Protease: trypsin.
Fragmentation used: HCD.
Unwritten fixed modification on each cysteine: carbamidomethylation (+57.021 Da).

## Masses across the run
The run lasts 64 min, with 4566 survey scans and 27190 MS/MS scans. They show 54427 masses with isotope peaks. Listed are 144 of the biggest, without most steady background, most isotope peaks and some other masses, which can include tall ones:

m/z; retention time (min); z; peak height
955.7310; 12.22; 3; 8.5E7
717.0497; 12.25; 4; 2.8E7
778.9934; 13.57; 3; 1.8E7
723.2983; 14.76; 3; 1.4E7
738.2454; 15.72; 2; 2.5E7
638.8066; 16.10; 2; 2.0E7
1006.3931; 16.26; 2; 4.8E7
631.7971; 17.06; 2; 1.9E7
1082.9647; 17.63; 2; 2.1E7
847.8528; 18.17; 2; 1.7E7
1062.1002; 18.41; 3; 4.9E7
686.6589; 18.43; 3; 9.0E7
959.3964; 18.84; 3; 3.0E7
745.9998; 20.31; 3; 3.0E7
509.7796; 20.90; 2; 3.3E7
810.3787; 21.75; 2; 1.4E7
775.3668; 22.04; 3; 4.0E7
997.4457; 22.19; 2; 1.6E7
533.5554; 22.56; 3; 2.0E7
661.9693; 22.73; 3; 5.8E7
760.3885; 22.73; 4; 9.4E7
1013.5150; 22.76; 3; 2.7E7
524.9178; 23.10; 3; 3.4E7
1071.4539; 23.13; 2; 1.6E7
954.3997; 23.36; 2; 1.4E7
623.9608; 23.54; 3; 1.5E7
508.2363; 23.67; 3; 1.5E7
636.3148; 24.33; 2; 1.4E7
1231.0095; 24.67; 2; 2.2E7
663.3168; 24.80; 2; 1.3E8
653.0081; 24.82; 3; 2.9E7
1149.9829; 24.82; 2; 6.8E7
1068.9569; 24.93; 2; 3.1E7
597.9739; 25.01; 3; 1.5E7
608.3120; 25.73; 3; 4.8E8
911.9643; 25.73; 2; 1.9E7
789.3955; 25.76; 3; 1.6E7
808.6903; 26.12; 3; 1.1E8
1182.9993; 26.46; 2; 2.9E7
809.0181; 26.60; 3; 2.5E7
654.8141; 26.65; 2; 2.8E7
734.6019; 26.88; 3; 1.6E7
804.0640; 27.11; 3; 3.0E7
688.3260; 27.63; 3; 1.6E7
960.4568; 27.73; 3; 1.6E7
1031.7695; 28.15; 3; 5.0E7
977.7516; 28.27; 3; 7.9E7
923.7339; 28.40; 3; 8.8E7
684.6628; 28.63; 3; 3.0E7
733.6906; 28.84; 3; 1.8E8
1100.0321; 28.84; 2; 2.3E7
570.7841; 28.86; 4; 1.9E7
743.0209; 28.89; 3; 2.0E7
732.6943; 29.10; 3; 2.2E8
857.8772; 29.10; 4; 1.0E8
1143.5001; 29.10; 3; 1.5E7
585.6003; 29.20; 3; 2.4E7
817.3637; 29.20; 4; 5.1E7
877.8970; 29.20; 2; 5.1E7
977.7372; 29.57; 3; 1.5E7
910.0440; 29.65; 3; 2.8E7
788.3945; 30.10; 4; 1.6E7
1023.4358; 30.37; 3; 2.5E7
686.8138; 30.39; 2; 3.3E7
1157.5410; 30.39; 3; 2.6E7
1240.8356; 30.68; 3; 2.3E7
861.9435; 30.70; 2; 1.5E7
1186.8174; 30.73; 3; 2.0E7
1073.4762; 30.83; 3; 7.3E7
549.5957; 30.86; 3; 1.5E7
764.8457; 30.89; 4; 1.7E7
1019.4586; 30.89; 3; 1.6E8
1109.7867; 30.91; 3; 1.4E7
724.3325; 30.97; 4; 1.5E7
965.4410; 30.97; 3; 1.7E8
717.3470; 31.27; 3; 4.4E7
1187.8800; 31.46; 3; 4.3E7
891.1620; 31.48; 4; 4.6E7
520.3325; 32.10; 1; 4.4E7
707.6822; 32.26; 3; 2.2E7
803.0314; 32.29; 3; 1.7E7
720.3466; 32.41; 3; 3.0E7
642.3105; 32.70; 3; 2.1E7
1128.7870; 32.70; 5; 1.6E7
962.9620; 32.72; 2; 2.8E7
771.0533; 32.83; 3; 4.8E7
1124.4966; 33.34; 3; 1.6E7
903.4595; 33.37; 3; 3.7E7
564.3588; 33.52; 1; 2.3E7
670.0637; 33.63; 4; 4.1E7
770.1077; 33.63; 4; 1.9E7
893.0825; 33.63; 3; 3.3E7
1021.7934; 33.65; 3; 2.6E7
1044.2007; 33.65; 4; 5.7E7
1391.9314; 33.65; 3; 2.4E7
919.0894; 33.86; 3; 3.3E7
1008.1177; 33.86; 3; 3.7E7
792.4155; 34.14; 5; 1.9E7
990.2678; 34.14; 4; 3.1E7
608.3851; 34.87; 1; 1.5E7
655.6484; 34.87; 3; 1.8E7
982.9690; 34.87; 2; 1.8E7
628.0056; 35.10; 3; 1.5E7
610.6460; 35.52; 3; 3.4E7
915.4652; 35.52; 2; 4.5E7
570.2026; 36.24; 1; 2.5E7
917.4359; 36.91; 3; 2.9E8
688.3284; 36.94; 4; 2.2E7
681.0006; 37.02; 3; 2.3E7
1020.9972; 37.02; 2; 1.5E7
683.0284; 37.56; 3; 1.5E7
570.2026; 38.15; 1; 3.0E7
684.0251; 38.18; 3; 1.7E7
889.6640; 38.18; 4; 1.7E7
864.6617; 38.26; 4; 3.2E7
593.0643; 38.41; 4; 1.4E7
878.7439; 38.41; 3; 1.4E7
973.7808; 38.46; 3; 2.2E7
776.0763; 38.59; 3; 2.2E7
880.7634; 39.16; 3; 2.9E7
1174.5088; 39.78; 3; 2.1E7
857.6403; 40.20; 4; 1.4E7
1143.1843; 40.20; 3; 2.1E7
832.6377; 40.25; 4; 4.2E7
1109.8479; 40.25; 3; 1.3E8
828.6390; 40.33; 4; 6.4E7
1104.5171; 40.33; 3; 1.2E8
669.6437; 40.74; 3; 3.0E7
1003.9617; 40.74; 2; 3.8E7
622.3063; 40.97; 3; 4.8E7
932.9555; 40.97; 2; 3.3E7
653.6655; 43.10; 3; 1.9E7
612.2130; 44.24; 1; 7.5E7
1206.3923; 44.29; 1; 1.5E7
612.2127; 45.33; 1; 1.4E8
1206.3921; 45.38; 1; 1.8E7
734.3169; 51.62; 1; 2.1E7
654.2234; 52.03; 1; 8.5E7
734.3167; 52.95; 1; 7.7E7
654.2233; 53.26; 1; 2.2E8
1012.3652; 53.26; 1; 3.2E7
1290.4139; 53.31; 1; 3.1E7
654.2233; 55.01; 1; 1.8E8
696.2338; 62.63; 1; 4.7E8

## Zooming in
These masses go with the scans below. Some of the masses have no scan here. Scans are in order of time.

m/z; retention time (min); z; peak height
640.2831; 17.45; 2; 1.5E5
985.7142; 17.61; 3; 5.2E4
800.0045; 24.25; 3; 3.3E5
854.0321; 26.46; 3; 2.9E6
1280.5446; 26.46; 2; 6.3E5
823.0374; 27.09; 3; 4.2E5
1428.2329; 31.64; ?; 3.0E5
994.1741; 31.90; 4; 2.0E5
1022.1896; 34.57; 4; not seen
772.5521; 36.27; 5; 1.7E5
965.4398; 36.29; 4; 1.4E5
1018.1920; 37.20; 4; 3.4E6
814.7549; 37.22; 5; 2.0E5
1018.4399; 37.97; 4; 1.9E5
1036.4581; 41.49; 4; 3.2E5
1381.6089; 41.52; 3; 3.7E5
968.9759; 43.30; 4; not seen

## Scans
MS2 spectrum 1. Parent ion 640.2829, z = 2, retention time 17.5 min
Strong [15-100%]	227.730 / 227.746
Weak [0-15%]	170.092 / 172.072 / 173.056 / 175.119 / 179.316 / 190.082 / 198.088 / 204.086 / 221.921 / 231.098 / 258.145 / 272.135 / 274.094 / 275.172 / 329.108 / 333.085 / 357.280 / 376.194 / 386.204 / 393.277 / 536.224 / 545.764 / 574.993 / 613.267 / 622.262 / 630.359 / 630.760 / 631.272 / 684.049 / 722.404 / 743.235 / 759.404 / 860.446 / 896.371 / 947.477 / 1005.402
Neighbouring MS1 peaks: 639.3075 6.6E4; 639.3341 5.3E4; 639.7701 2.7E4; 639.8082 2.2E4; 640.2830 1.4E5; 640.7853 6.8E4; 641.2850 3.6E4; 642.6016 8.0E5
Annotated peaks: 275.172 -> y2, 630.359 -> y5, 759.404 -> y6, 860.446 -> y7, 947.477 -> y8, 173.056 -> b2, 333.085 -> b3, 1005.402 -> b9, 258.145 -> y2-NH3, 386.204 -> y3-NH3, 631.272 -> precursor-H2O(2+)
Suggested sequence: DGCSTENLQQK
Confidence in the match: 99%

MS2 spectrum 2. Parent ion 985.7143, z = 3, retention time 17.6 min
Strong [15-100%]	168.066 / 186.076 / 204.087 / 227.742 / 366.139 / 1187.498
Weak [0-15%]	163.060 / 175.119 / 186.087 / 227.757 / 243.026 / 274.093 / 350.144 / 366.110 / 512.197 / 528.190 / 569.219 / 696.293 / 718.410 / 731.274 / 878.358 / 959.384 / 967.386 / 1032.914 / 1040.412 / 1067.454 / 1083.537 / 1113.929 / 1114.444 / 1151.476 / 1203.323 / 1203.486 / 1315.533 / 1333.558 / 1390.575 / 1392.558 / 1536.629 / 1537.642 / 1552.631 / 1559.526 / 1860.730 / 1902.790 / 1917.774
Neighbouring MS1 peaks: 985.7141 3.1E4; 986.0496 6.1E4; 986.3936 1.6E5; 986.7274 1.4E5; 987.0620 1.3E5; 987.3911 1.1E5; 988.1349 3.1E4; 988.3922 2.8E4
Annotated peaks: none made
Suggested sequence: unknown

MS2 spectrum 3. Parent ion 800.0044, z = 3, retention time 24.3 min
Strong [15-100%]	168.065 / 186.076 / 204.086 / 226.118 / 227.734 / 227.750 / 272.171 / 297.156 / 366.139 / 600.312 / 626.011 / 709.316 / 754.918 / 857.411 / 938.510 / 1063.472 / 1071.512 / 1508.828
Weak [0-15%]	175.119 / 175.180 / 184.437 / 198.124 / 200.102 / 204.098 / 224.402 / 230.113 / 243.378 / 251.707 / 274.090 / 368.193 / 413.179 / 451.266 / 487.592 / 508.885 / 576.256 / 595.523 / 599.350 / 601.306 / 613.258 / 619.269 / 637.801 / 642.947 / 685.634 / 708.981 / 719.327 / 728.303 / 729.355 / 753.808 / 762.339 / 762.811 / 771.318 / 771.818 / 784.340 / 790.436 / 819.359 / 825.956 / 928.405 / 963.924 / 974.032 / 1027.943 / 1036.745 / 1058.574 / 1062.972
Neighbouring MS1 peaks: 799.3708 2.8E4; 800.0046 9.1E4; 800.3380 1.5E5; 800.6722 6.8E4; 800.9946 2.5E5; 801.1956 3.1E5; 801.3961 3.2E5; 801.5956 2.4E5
Annotated peaks: 175.119 -> y1, 272.171 -> y2, 600.312 -> y6, 729.355 -> y7, 857.411 -> y9, 1027.943 -> y22(2+), 230.113 -> b3, 413.179 -> b6-H2O
Suggested sequence: GATGGSSSSGSGAGSCCLGAEGGVDPR
Confidence in the match: 90%

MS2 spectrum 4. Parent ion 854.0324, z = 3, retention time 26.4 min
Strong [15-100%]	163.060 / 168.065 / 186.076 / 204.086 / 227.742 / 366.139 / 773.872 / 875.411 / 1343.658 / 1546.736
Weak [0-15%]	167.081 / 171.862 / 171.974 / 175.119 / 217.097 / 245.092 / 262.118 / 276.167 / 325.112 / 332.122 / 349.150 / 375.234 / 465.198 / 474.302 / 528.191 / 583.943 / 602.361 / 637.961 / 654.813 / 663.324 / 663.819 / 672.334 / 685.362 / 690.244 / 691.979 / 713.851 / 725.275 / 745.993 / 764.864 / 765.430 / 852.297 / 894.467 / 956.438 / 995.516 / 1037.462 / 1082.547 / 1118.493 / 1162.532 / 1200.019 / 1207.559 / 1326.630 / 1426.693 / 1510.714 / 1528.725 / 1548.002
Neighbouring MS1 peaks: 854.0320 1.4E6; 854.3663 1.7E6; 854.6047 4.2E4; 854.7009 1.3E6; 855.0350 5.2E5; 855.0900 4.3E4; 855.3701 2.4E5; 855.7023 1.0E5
Annotated peaks: 175.119 -> y1, 276.167 -> y2, 375.234 -> y3, 474.302 -> y4, 602.361 -> y5, 765.430 -> y6, 894.467 -> y7, 995.516 -> y8, 1082.547 -> y9, 262.118 -> b2, 349.150 -> b3, 245.092 -> b2-NH3, 332.122 -> b3-NH3, 725.275 -> b6-NH3, 168.065 -> HexNAc-2H2O oxonium, 186.076 -> HexNAc-H2O oxonium, 204.086 -> HexNAc oxonium, 366.139 -> HexHexNAc oxonium, 528.191 -> Hex2HexNAc oxonium, 583.943 -> Y2(3+), 637.961 -> Y3(3+), 672.334 -> Y0(2+), 691.979 -> Y4(3+), 745.993 -> Y5(3+), 773.872 -> Y1(2+), 875.411 -> Y2(2+), 956.438 -> Y3(2+), 1037.462 -> Y4(2+), 1118.493 -> Y5(2+), 1343.658 -> Y0, 1546.736 -> Y1
Suggested sequence: FN(+1216.42)STEYQVVTR
Confidence in the match: 90%

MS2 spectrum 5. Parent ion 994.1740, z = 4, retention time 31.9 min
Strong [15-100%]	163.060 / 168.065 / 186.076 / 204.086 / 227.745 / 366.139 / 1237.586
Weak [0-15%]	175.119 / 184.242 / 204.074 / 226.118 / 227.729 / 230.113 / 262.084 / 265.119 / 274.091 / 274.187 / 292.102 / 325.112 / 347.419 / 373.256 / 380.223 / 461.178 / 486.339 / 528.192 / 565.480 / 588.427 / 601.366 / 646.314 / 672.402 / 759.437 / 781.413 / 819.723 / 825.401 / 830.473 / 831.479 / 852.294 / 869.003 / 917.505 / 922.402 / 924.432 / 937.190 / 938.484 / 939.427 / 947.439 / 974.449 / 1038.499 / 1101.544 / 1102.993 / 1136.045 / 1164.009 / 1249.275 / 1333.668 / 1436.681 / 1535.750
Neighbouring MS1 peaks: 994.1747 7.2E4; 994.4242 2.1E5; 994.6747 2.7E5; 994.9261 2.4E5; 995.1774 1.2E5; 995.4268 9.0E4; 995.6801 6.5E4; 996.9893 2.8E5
Annotated peaks: 175.119 -> y1, 274.187 -> y2, 373.256 -> y3, 486.339 -> y4, 601.366 -> y5, 672.402 -> y6, 759.437 -> y7, 380.223 -> y7(2+), 830.473 -> y8, 917.505 -> y9, 265.119 -> b2, 939.427 -> b8, 1038.499 -> b9, 1101.544 -> y11-NH3, 922.402 -> b8-NH3, 168.065 -> HexNAc-2H2O oxonium, 186.076 -> HexNAc-H2O oxonium, 204.086 -> HexNAc oxonium, 366.139 -> HexHexNAc oxonium, 528.192 -> Hex2HexNAc oxonium, 825.401 -> Y1(3+), 1136.045 -> Y0(2+), 1237.586 -> Y1(2+), 230.113 -> int QT, 262.084 -> int TC, 461.178 -> int CTAQ
Suggested sequence: YTCTAQTIVDNSSASADLVVR, glycosylated (about 1703 Da of glycan, composition uncertain)
Confidence in the match: 90%

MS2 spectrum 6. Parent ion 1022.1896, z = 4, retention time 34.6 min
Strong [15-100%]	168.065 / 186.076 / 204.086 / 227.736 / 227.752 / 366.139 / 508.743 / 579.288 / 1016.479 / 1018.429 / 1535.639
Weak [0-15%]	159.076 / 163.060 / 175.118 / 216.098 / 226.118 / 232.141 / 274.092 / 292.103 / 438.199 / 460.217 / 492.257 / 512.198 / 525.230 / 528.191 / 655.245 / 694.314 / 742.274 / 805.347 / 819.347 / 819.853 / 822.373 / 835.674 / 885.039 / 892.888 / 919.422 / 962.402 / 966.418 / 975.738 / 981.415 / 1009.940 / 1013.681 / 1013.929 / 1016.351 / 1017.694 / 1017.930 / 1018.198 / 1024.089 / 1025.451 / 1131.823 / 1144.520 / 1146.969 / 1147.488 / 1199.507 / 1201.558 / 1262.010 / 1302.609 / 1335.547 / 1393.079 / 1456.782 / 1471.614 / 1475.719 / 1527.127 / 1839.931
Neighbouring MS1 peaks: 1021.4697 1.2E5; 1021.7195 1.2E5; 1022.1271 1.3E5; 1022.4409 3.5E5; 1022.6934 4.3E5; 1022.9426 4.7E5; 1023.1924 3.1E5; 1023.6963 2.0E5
Annotated peaks: 175.118 -> y1, 232.141 -> y2, 492.257 -> y4, 579.288 -> y5, 694.314 -> y6, 822.373 -> y7, 919.422 -> y8, 460.217 -> y8(2+), 1016.479 -> y9, 508.743 -> y9(2+), 1144.520 -> y10, 1201.558 -> y11, 1302.609 -> y12, 655.245 -> b7, 742.274 -> b8, 819.347 -> b17(2+), 892.888 -> b18(2+), 966.418 -> b19(2+), 1009.940 -> b20(2+), 1146.969 -> b22(2+), 1262.010 -> b24(2+), 1335.547 -> b25(2+), 962.402 -> b27(3+), 1471.614 -> b28(2+), 981.415 -> b28(3+), 1535.639 -> b29(2+), 1024.089 -> b29(3+), 805.347 -> y7-NH3, 1025.451 -> y18-H2O(2+), 1527.127 -> b29-NH3(2+), 1017.694 -> precursor-H2O(4+), 1017.930 -> precursor-NH3(4+), 159.076 -> int TG, 216.098 -> int NT, 226.118 -> int QP, 438.199 -> int PPQD, 525.230 -> int PPQDS, 819.853 -> b17(2+)+i
Suggested sequence: DNSGSHGSPTSGM(+15.99)LHGVFFSCNTEFNTGQPPQDSPYGR
Confidence in the match: 98%

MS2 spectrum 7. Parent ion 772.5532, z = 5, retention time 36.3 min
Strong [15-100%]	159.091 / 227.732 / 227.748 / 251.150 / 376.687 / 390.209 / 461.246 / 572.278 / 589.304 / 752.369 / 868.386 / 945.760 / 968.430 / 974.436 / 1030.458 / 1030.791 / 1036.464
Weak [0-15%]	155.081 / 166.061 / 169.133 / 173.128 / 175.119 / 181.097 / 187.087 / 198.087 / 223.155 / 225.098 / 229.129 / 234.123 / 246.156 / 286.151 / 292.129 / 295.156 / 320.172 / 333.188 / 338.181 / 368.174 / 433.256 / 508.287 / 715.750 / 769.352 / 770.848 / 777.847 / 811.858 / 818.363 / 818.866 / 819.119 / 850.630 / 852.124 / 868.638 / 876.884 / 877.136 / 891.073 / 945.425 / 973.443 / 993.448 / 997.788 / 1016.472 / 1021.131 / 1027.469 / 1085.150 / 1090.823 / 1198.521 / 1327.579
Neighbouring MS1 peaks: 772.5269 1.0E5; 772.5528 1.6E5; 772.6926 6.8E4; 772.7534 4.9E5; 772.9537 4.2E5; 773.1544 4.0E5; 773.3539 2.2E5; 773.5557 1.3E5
Annotated peaks: 175.119 -> y1, 246.156 -> y2, 333.188 -> y3, 390.209 -> y4, 461.246 -> y5, 589.304 -> y6, 295.156 -> y6(2+), 752.369 -> y7, 376.687 -> y7(2+), 251.150 -> b2, 338.181 -> b3, 508.287 -> b5, 891.073 -> b24(3+), 945.425 -> b25(3+), 974.436 -> b26(3+), 1036.464 -> b27(3+), 1090.823 -> b28(3+), 229.129 -> y2-NH3, 572.278 -> y6-NH3, 286.151 -> y6-H2O(2+), 368.174 -> y7-NH3(2+), 811.858 -> y14-NH3(2+), 320.172 -> b3-H2O, 433.256 -> b4-H2O, 1327.579 -> b24-NH3(2+), 223.155 -> a2, 155.081 -> int GP, 225.098 -> int HS, 292.129 -> int YQ, 159.091 -> immonium W, 945.760 -> b25(3+)+i
Suggested sequence: LHSLGPEDEGIYHCAPSAWVQHADYSWYQAGSAR
Confidence in the match: 90%

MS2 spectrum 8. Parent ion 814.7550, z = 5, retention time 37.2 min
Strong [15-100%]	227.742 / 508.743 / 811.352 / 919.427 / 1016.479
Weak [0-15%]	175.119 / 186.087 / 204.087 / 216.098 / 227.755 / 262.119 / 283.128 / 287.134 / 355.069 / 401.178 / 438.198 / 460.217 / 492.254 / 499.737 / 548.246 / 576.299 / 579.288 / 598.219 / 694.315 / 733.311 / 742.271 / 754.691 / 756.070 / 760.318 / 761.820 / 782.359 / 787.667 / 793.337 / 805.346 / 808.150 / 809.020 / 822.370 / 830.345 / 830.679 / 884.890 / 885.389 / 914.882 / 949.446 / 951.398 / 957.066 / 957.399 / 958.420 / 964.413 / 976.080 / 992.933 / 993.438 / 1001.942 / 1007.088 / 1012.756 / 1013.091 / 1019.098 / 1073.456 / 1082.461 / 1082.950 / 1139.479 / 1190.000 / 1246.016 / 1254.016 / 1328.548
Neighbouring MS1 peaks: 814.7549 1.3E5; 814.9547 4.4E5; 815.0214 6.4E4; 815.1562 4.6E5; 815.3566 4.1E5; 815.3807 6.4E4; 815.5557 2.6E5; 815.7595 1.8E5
Compared with scan 6, the neutral mass is about 15.99 Da lighter. Shared peaks include scan 6's y4, y5, y6, y7, y8, y8(2+), y9 and y9(2+). Shifted by that mass, divided by the ion's charge: that scan's b17(2+) to 811.352, b18(2+) to 884.890, b19(2+) to 958.420, b20(2+) to 1001.942, b24(2+) to 1254.016.
Annotated peaks: 175.119 -> y1, 492.254 -> y4, 579.288 -> y5, 694.315 -> y6, 822.370 -> y7, 919.427 -> y8, 460.217 -> y8(2+), 1016.479 -> y9, 508.743 -> y9(2+), 782.359 -> y14(2+), 598.219 -> b6, 742.271 -> b8, 1328.548 -> b14, 733.311 -> b15(2+), 761.820 -> b16(2+), 811.352 -> b17(2+), 884.890 -> b18(2+), 958.420 -> b19(2+), 1001.942 -> b20(2+), 793.337 -> b23(3+), 1254.016 -> b24(2+), 957.066 -> b27(3+), 976.080 -> b28(3+), 805.346 -> y7-NH3, 499.737 -> y9-H2O(2+), 992.933 -> b20-H2O(2+), 993.438 -> b20-NH3(2+), 1073.456 -> b21-NH3(2+), 186.087 -> int GQ, 216.098 -> int NT, 262.119 -> int FN, 287.134 -> int TGQ, 401.178 -> int NTGQ, 438.198 -> int PPQD, 885.389 -> b18(2+)+i, 957.399 -> b27(3+)+i
Suggested sequence: DNSGSHGSPTSGMLHGVFFSCNTEFNTGQPPQDSPYGR
Confidence in the match: 99%

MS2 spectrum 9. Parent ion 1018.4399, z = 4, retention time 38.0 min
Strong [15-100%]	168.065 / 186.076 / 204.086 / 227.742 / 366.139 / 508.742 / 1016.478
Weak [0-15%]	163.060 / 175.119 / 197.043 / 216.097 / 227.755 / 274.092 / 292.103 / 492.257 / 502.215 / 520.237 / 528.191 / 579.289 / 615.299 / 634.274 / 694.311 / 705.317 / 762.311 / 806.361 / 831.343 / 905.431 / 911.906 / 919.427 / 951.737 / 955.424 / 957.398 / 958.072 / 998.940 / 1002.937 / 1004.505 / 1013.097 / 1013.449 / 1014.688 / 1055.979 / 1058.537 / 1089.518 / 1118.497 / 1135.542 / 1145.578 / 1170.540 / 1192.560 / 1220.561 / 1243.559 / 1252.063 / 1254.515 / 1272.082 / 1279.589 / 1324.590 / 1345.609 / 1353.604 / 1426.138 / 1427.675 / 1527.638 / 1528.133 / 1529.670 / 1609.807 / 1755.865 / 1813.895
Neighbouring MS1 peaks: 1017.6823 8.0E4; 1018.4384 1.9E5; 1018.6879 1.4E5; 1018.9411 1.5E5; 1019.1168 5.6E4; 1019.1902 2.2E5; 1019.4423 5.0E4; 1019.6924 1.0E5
Annotated peaks: 175.119 -> y1, 492.257 -> y4, 579.289 -> y5, 694.311 -> y6, 919.427 -> y8, 1016.478 -> y9, 508.742 -> y9(2+), 762.311 -> b16(2+), 1254.515 -> b24(2+), 957.398 -> b27(3+), 1528.133 -> b29(2+)
Suggested sequence: DN(+0.98)SGSHGSPTSGMLHGVFFSCNTEFNTGQPPQDSPYGR
Confidence in the match: 40%
Other possibilities: DNSGSHGSPTSGMLHGVFFSCN(+0.98)TEFNTGQPPQDSPYGR [5%]
The site of the modification is ambiguous.

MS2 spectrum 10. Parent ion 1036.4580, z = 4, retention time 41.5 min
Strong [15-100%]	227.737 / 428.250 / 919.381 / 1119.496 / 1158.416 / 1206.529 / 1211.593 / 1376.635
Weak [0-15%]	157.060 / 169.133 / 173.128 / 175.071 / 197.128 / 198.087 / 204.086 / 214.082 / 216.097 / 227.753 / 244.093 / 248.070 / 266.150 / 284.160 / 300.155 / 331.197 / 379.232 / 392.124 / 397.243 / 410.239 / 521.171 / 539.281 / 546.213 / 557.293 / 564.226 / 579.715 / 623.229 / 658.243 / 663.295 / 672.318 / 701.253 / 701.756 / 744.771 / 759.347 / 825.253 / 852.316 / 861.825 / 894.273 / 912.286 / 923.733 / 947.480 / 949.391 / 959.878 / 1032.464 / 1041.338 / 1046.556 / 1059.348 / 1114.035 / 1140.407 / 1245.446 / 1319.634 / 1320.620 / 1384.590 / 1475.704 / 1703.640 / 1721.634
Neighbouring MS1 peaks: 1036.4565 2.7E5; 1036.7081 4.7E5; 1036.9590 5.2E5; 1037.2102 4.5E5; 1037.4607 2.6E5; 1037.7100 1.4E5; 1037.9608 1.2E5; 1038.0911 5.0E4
Annotated peaks: 331.197 -> y3, 428.250 -> y4, 557.293 -> y5, 672.318 -> y6, 759.347 -> y7, 919.381 -> y8, 1032.464 -> y9, 1119.496 -> y10, 1206.529 -> y11, 1376.635 -> y13, 1475.704 -> y14, 1211.593 -> y23(2+), 248.070 -> b2, 392.124 -> b4, 825.253 -> b8, 912.286 -> b9, 1059.348 -> b10, 1158.416 -> b11, 1245.446 -> b12, 1721.634 -> b17, 410.239 -> y4-H2O, 539.281 -> y5-H2O, 894.273 -> b9-H2O, 1041.338 -> b10-H2O, 1140.407 -> b11-H2O, 1703.640 -> b17-H2O, 157.060 -> int SS-H2O, 169.133 -> int PV-CO, 175.071 -> int SS, 197.128 -> int PV, 198.087 -> int SQ-H2O, 216.097 -> int SQ, 266.150 -> int PVS-H2O, 284.160 -> int PVS, 397.243 -> int PVSI
Suggested sequence: SCGSSCADSFVSSSSSQPVSIFSTSQVGLSSLCSDEPPSK
Confidence in the match: 99%

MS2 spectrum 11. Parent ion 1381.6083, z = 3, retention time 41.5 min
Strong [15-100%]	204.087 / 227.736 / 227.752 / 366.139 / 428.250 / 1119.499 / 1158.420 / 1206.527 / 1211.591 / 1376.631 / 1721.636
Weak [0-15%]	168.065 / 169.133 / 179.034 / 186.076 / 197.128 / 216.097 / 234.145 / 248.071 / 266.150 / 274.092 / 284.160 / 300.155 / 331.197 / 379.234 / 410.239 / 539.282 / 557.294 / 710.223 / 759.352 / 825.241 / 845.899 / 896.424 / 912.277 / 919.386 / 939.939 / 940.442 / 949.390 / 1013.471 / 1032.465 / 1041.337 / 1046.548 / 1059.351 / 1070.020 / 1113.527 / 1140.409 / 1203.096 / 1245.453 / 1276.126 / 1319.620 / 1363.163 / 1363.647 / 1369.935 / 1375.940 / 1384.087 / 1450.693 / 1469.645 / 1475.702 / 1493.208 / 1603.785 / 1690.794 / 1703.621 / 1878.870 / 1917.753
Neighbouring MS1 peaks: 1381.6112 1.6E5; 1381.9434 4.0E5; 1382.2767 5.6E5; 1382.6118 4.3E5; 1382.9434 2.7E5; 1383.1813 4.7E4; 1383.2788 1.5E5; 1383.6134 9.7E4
Same neutral mass as scan 10, in a different charge state and at about the same time. Shared peaks include that scan's y7, y8, y9, y10, y11, y13, y14 and y23(2+).
Annotated peaks: 234.145 -> y2, 331.197 -> y3, 428.250 -> y4, 557.294 -> y5, 759.352 -> y7, 919.386 -> y8, 1032.465 -> y9, 1119.499 -> y10, 1206.527 -> y11, 1319.620 -> y12, 1376.631 -> y13, 1475.702 -> y14, 1690.794 -> y16, 845.899 -> y16(2+), 896.424 -> y17(2+), 1878.870 -> y18, 939.939 -> y18(2+), 1013.471 -> y19(2+), 1070.020 -> y20(2+), 1113.527 -> y21(2+), 1211.591 -> y23(2+), 1493.208 -> y29(2+), 248.071 -> b2, 710.223 -> b7, 825.241 -> b8, 912.277 -> b9, 1059.351 -> b10, 1158.420 -> b11, 1245.453 -> b12, 1721.636 -> b17, 1917.753 -> b19, 410.239 -> y4-H2O, 539.282 -> y5-H2O, 1041.337 -> b10-H2O, 1140.409 -> b11-H2O, 1703.621 -> b17-H2O, 1375.940 -> precursor-NH3(3+), 169.133 -> int PV-CO, 197.128 -> int PV, 216.097 -> int SQ, 266.150 -> int PVS-H2O, 284.160 -> int PVS, 940.442 -> y18(2+)+i
Suggested sequence: SCGSSCADSFVSSSSSQPVSIFSTSQVGLSSLCSDEPPSK
Confidence in the match: 99%

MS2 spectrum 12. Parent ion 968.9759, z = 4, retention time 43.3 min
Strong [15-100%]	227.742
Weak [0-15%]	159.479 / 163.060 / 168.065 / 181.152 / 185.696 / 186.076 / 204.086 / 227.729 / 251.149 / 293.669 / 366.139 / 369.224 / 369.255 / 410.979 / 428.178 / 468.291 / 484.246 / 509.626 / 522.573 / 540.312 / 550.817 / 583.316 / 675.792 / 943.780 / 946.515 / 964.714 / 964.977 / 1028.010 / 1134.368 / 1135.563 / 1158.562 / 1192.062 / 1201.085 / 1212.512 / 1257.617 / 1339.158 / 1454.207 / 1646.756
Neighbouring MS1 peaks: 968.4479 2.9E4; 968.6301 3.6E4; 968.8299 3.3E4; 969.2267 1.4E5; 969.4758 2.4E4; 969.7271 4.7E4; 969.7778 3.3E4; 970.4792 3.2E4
Annotated peaks: 540.312 -> y5, 484.246 -> y9(2+), 251.149 -> b2, 1201.085 -> b22(2+), 1257.617 -> b23(2+), 1339.158 -> b24(2+), 1192.062 -> b22-H2O(2+), 964.714 -> precursor-NH3(4+)
Suggested sequence: LHLGTVAYGLDSMDEVQSHIFSIYTQPSQDPPAQK
Confidence in the match: 60%

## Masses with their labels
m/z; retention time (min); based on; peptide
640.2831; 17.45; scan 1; DGCSTENLQQK
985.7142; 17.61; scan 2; no label
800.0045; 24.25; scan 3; GATGGSSSSGSGAGSCCLGAEGGVDPR
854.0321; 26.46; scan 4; FN(+1216.42)STEYQVVTR
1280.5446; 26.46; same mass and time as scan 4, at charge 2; FN(+1216.42)STEYQVVTR
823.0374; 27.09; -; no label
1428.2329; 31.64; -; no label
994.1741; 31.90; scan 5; YTCTAQTIVDNSSASADLVVR carrying about 1703 Da of N-glycan of unsettled composition
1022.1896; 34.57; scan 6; DNSGSHGSPTSGM(+15.99)LHGVFFSCNTEFNTGQPPQDSPYGR
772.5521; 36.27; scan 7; LHSLGPEDEGIYHCAPSAWVQHADYSWYQAGSAR
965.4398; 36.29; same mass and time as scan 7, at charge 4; LHSLGPEDEGIYHCAPSAWVQHADYSWYQAGSAR
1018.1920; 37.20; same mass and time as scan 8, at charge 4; DNSGSHGSPTSGMLHGVFFSCNTEFNTGQPPQDSPYGR
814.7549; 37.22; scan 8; DNSGSHGSPTSGMLHGVFFSCNTEFNTGQPPQDSPYGR
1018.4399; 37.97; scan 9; DN(+0.98)SGSHGSPTSGMLHGVFFSCNTEFNTGQPPQDSPYGR (only a guess)
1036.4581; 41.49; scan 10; SCGSSCADSFVSSSSSQPVSIFSTSQVGLSSLCSDEPPSK
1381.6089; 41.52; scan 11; SCGSSCADSFVSSSSSQPVSIFSTSQVGLSSLCSDEPPSK
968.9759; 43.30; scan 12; LHLGTVAYGLDSMDEVQSHIFSIYTQPSQDPPAQK (uncertain)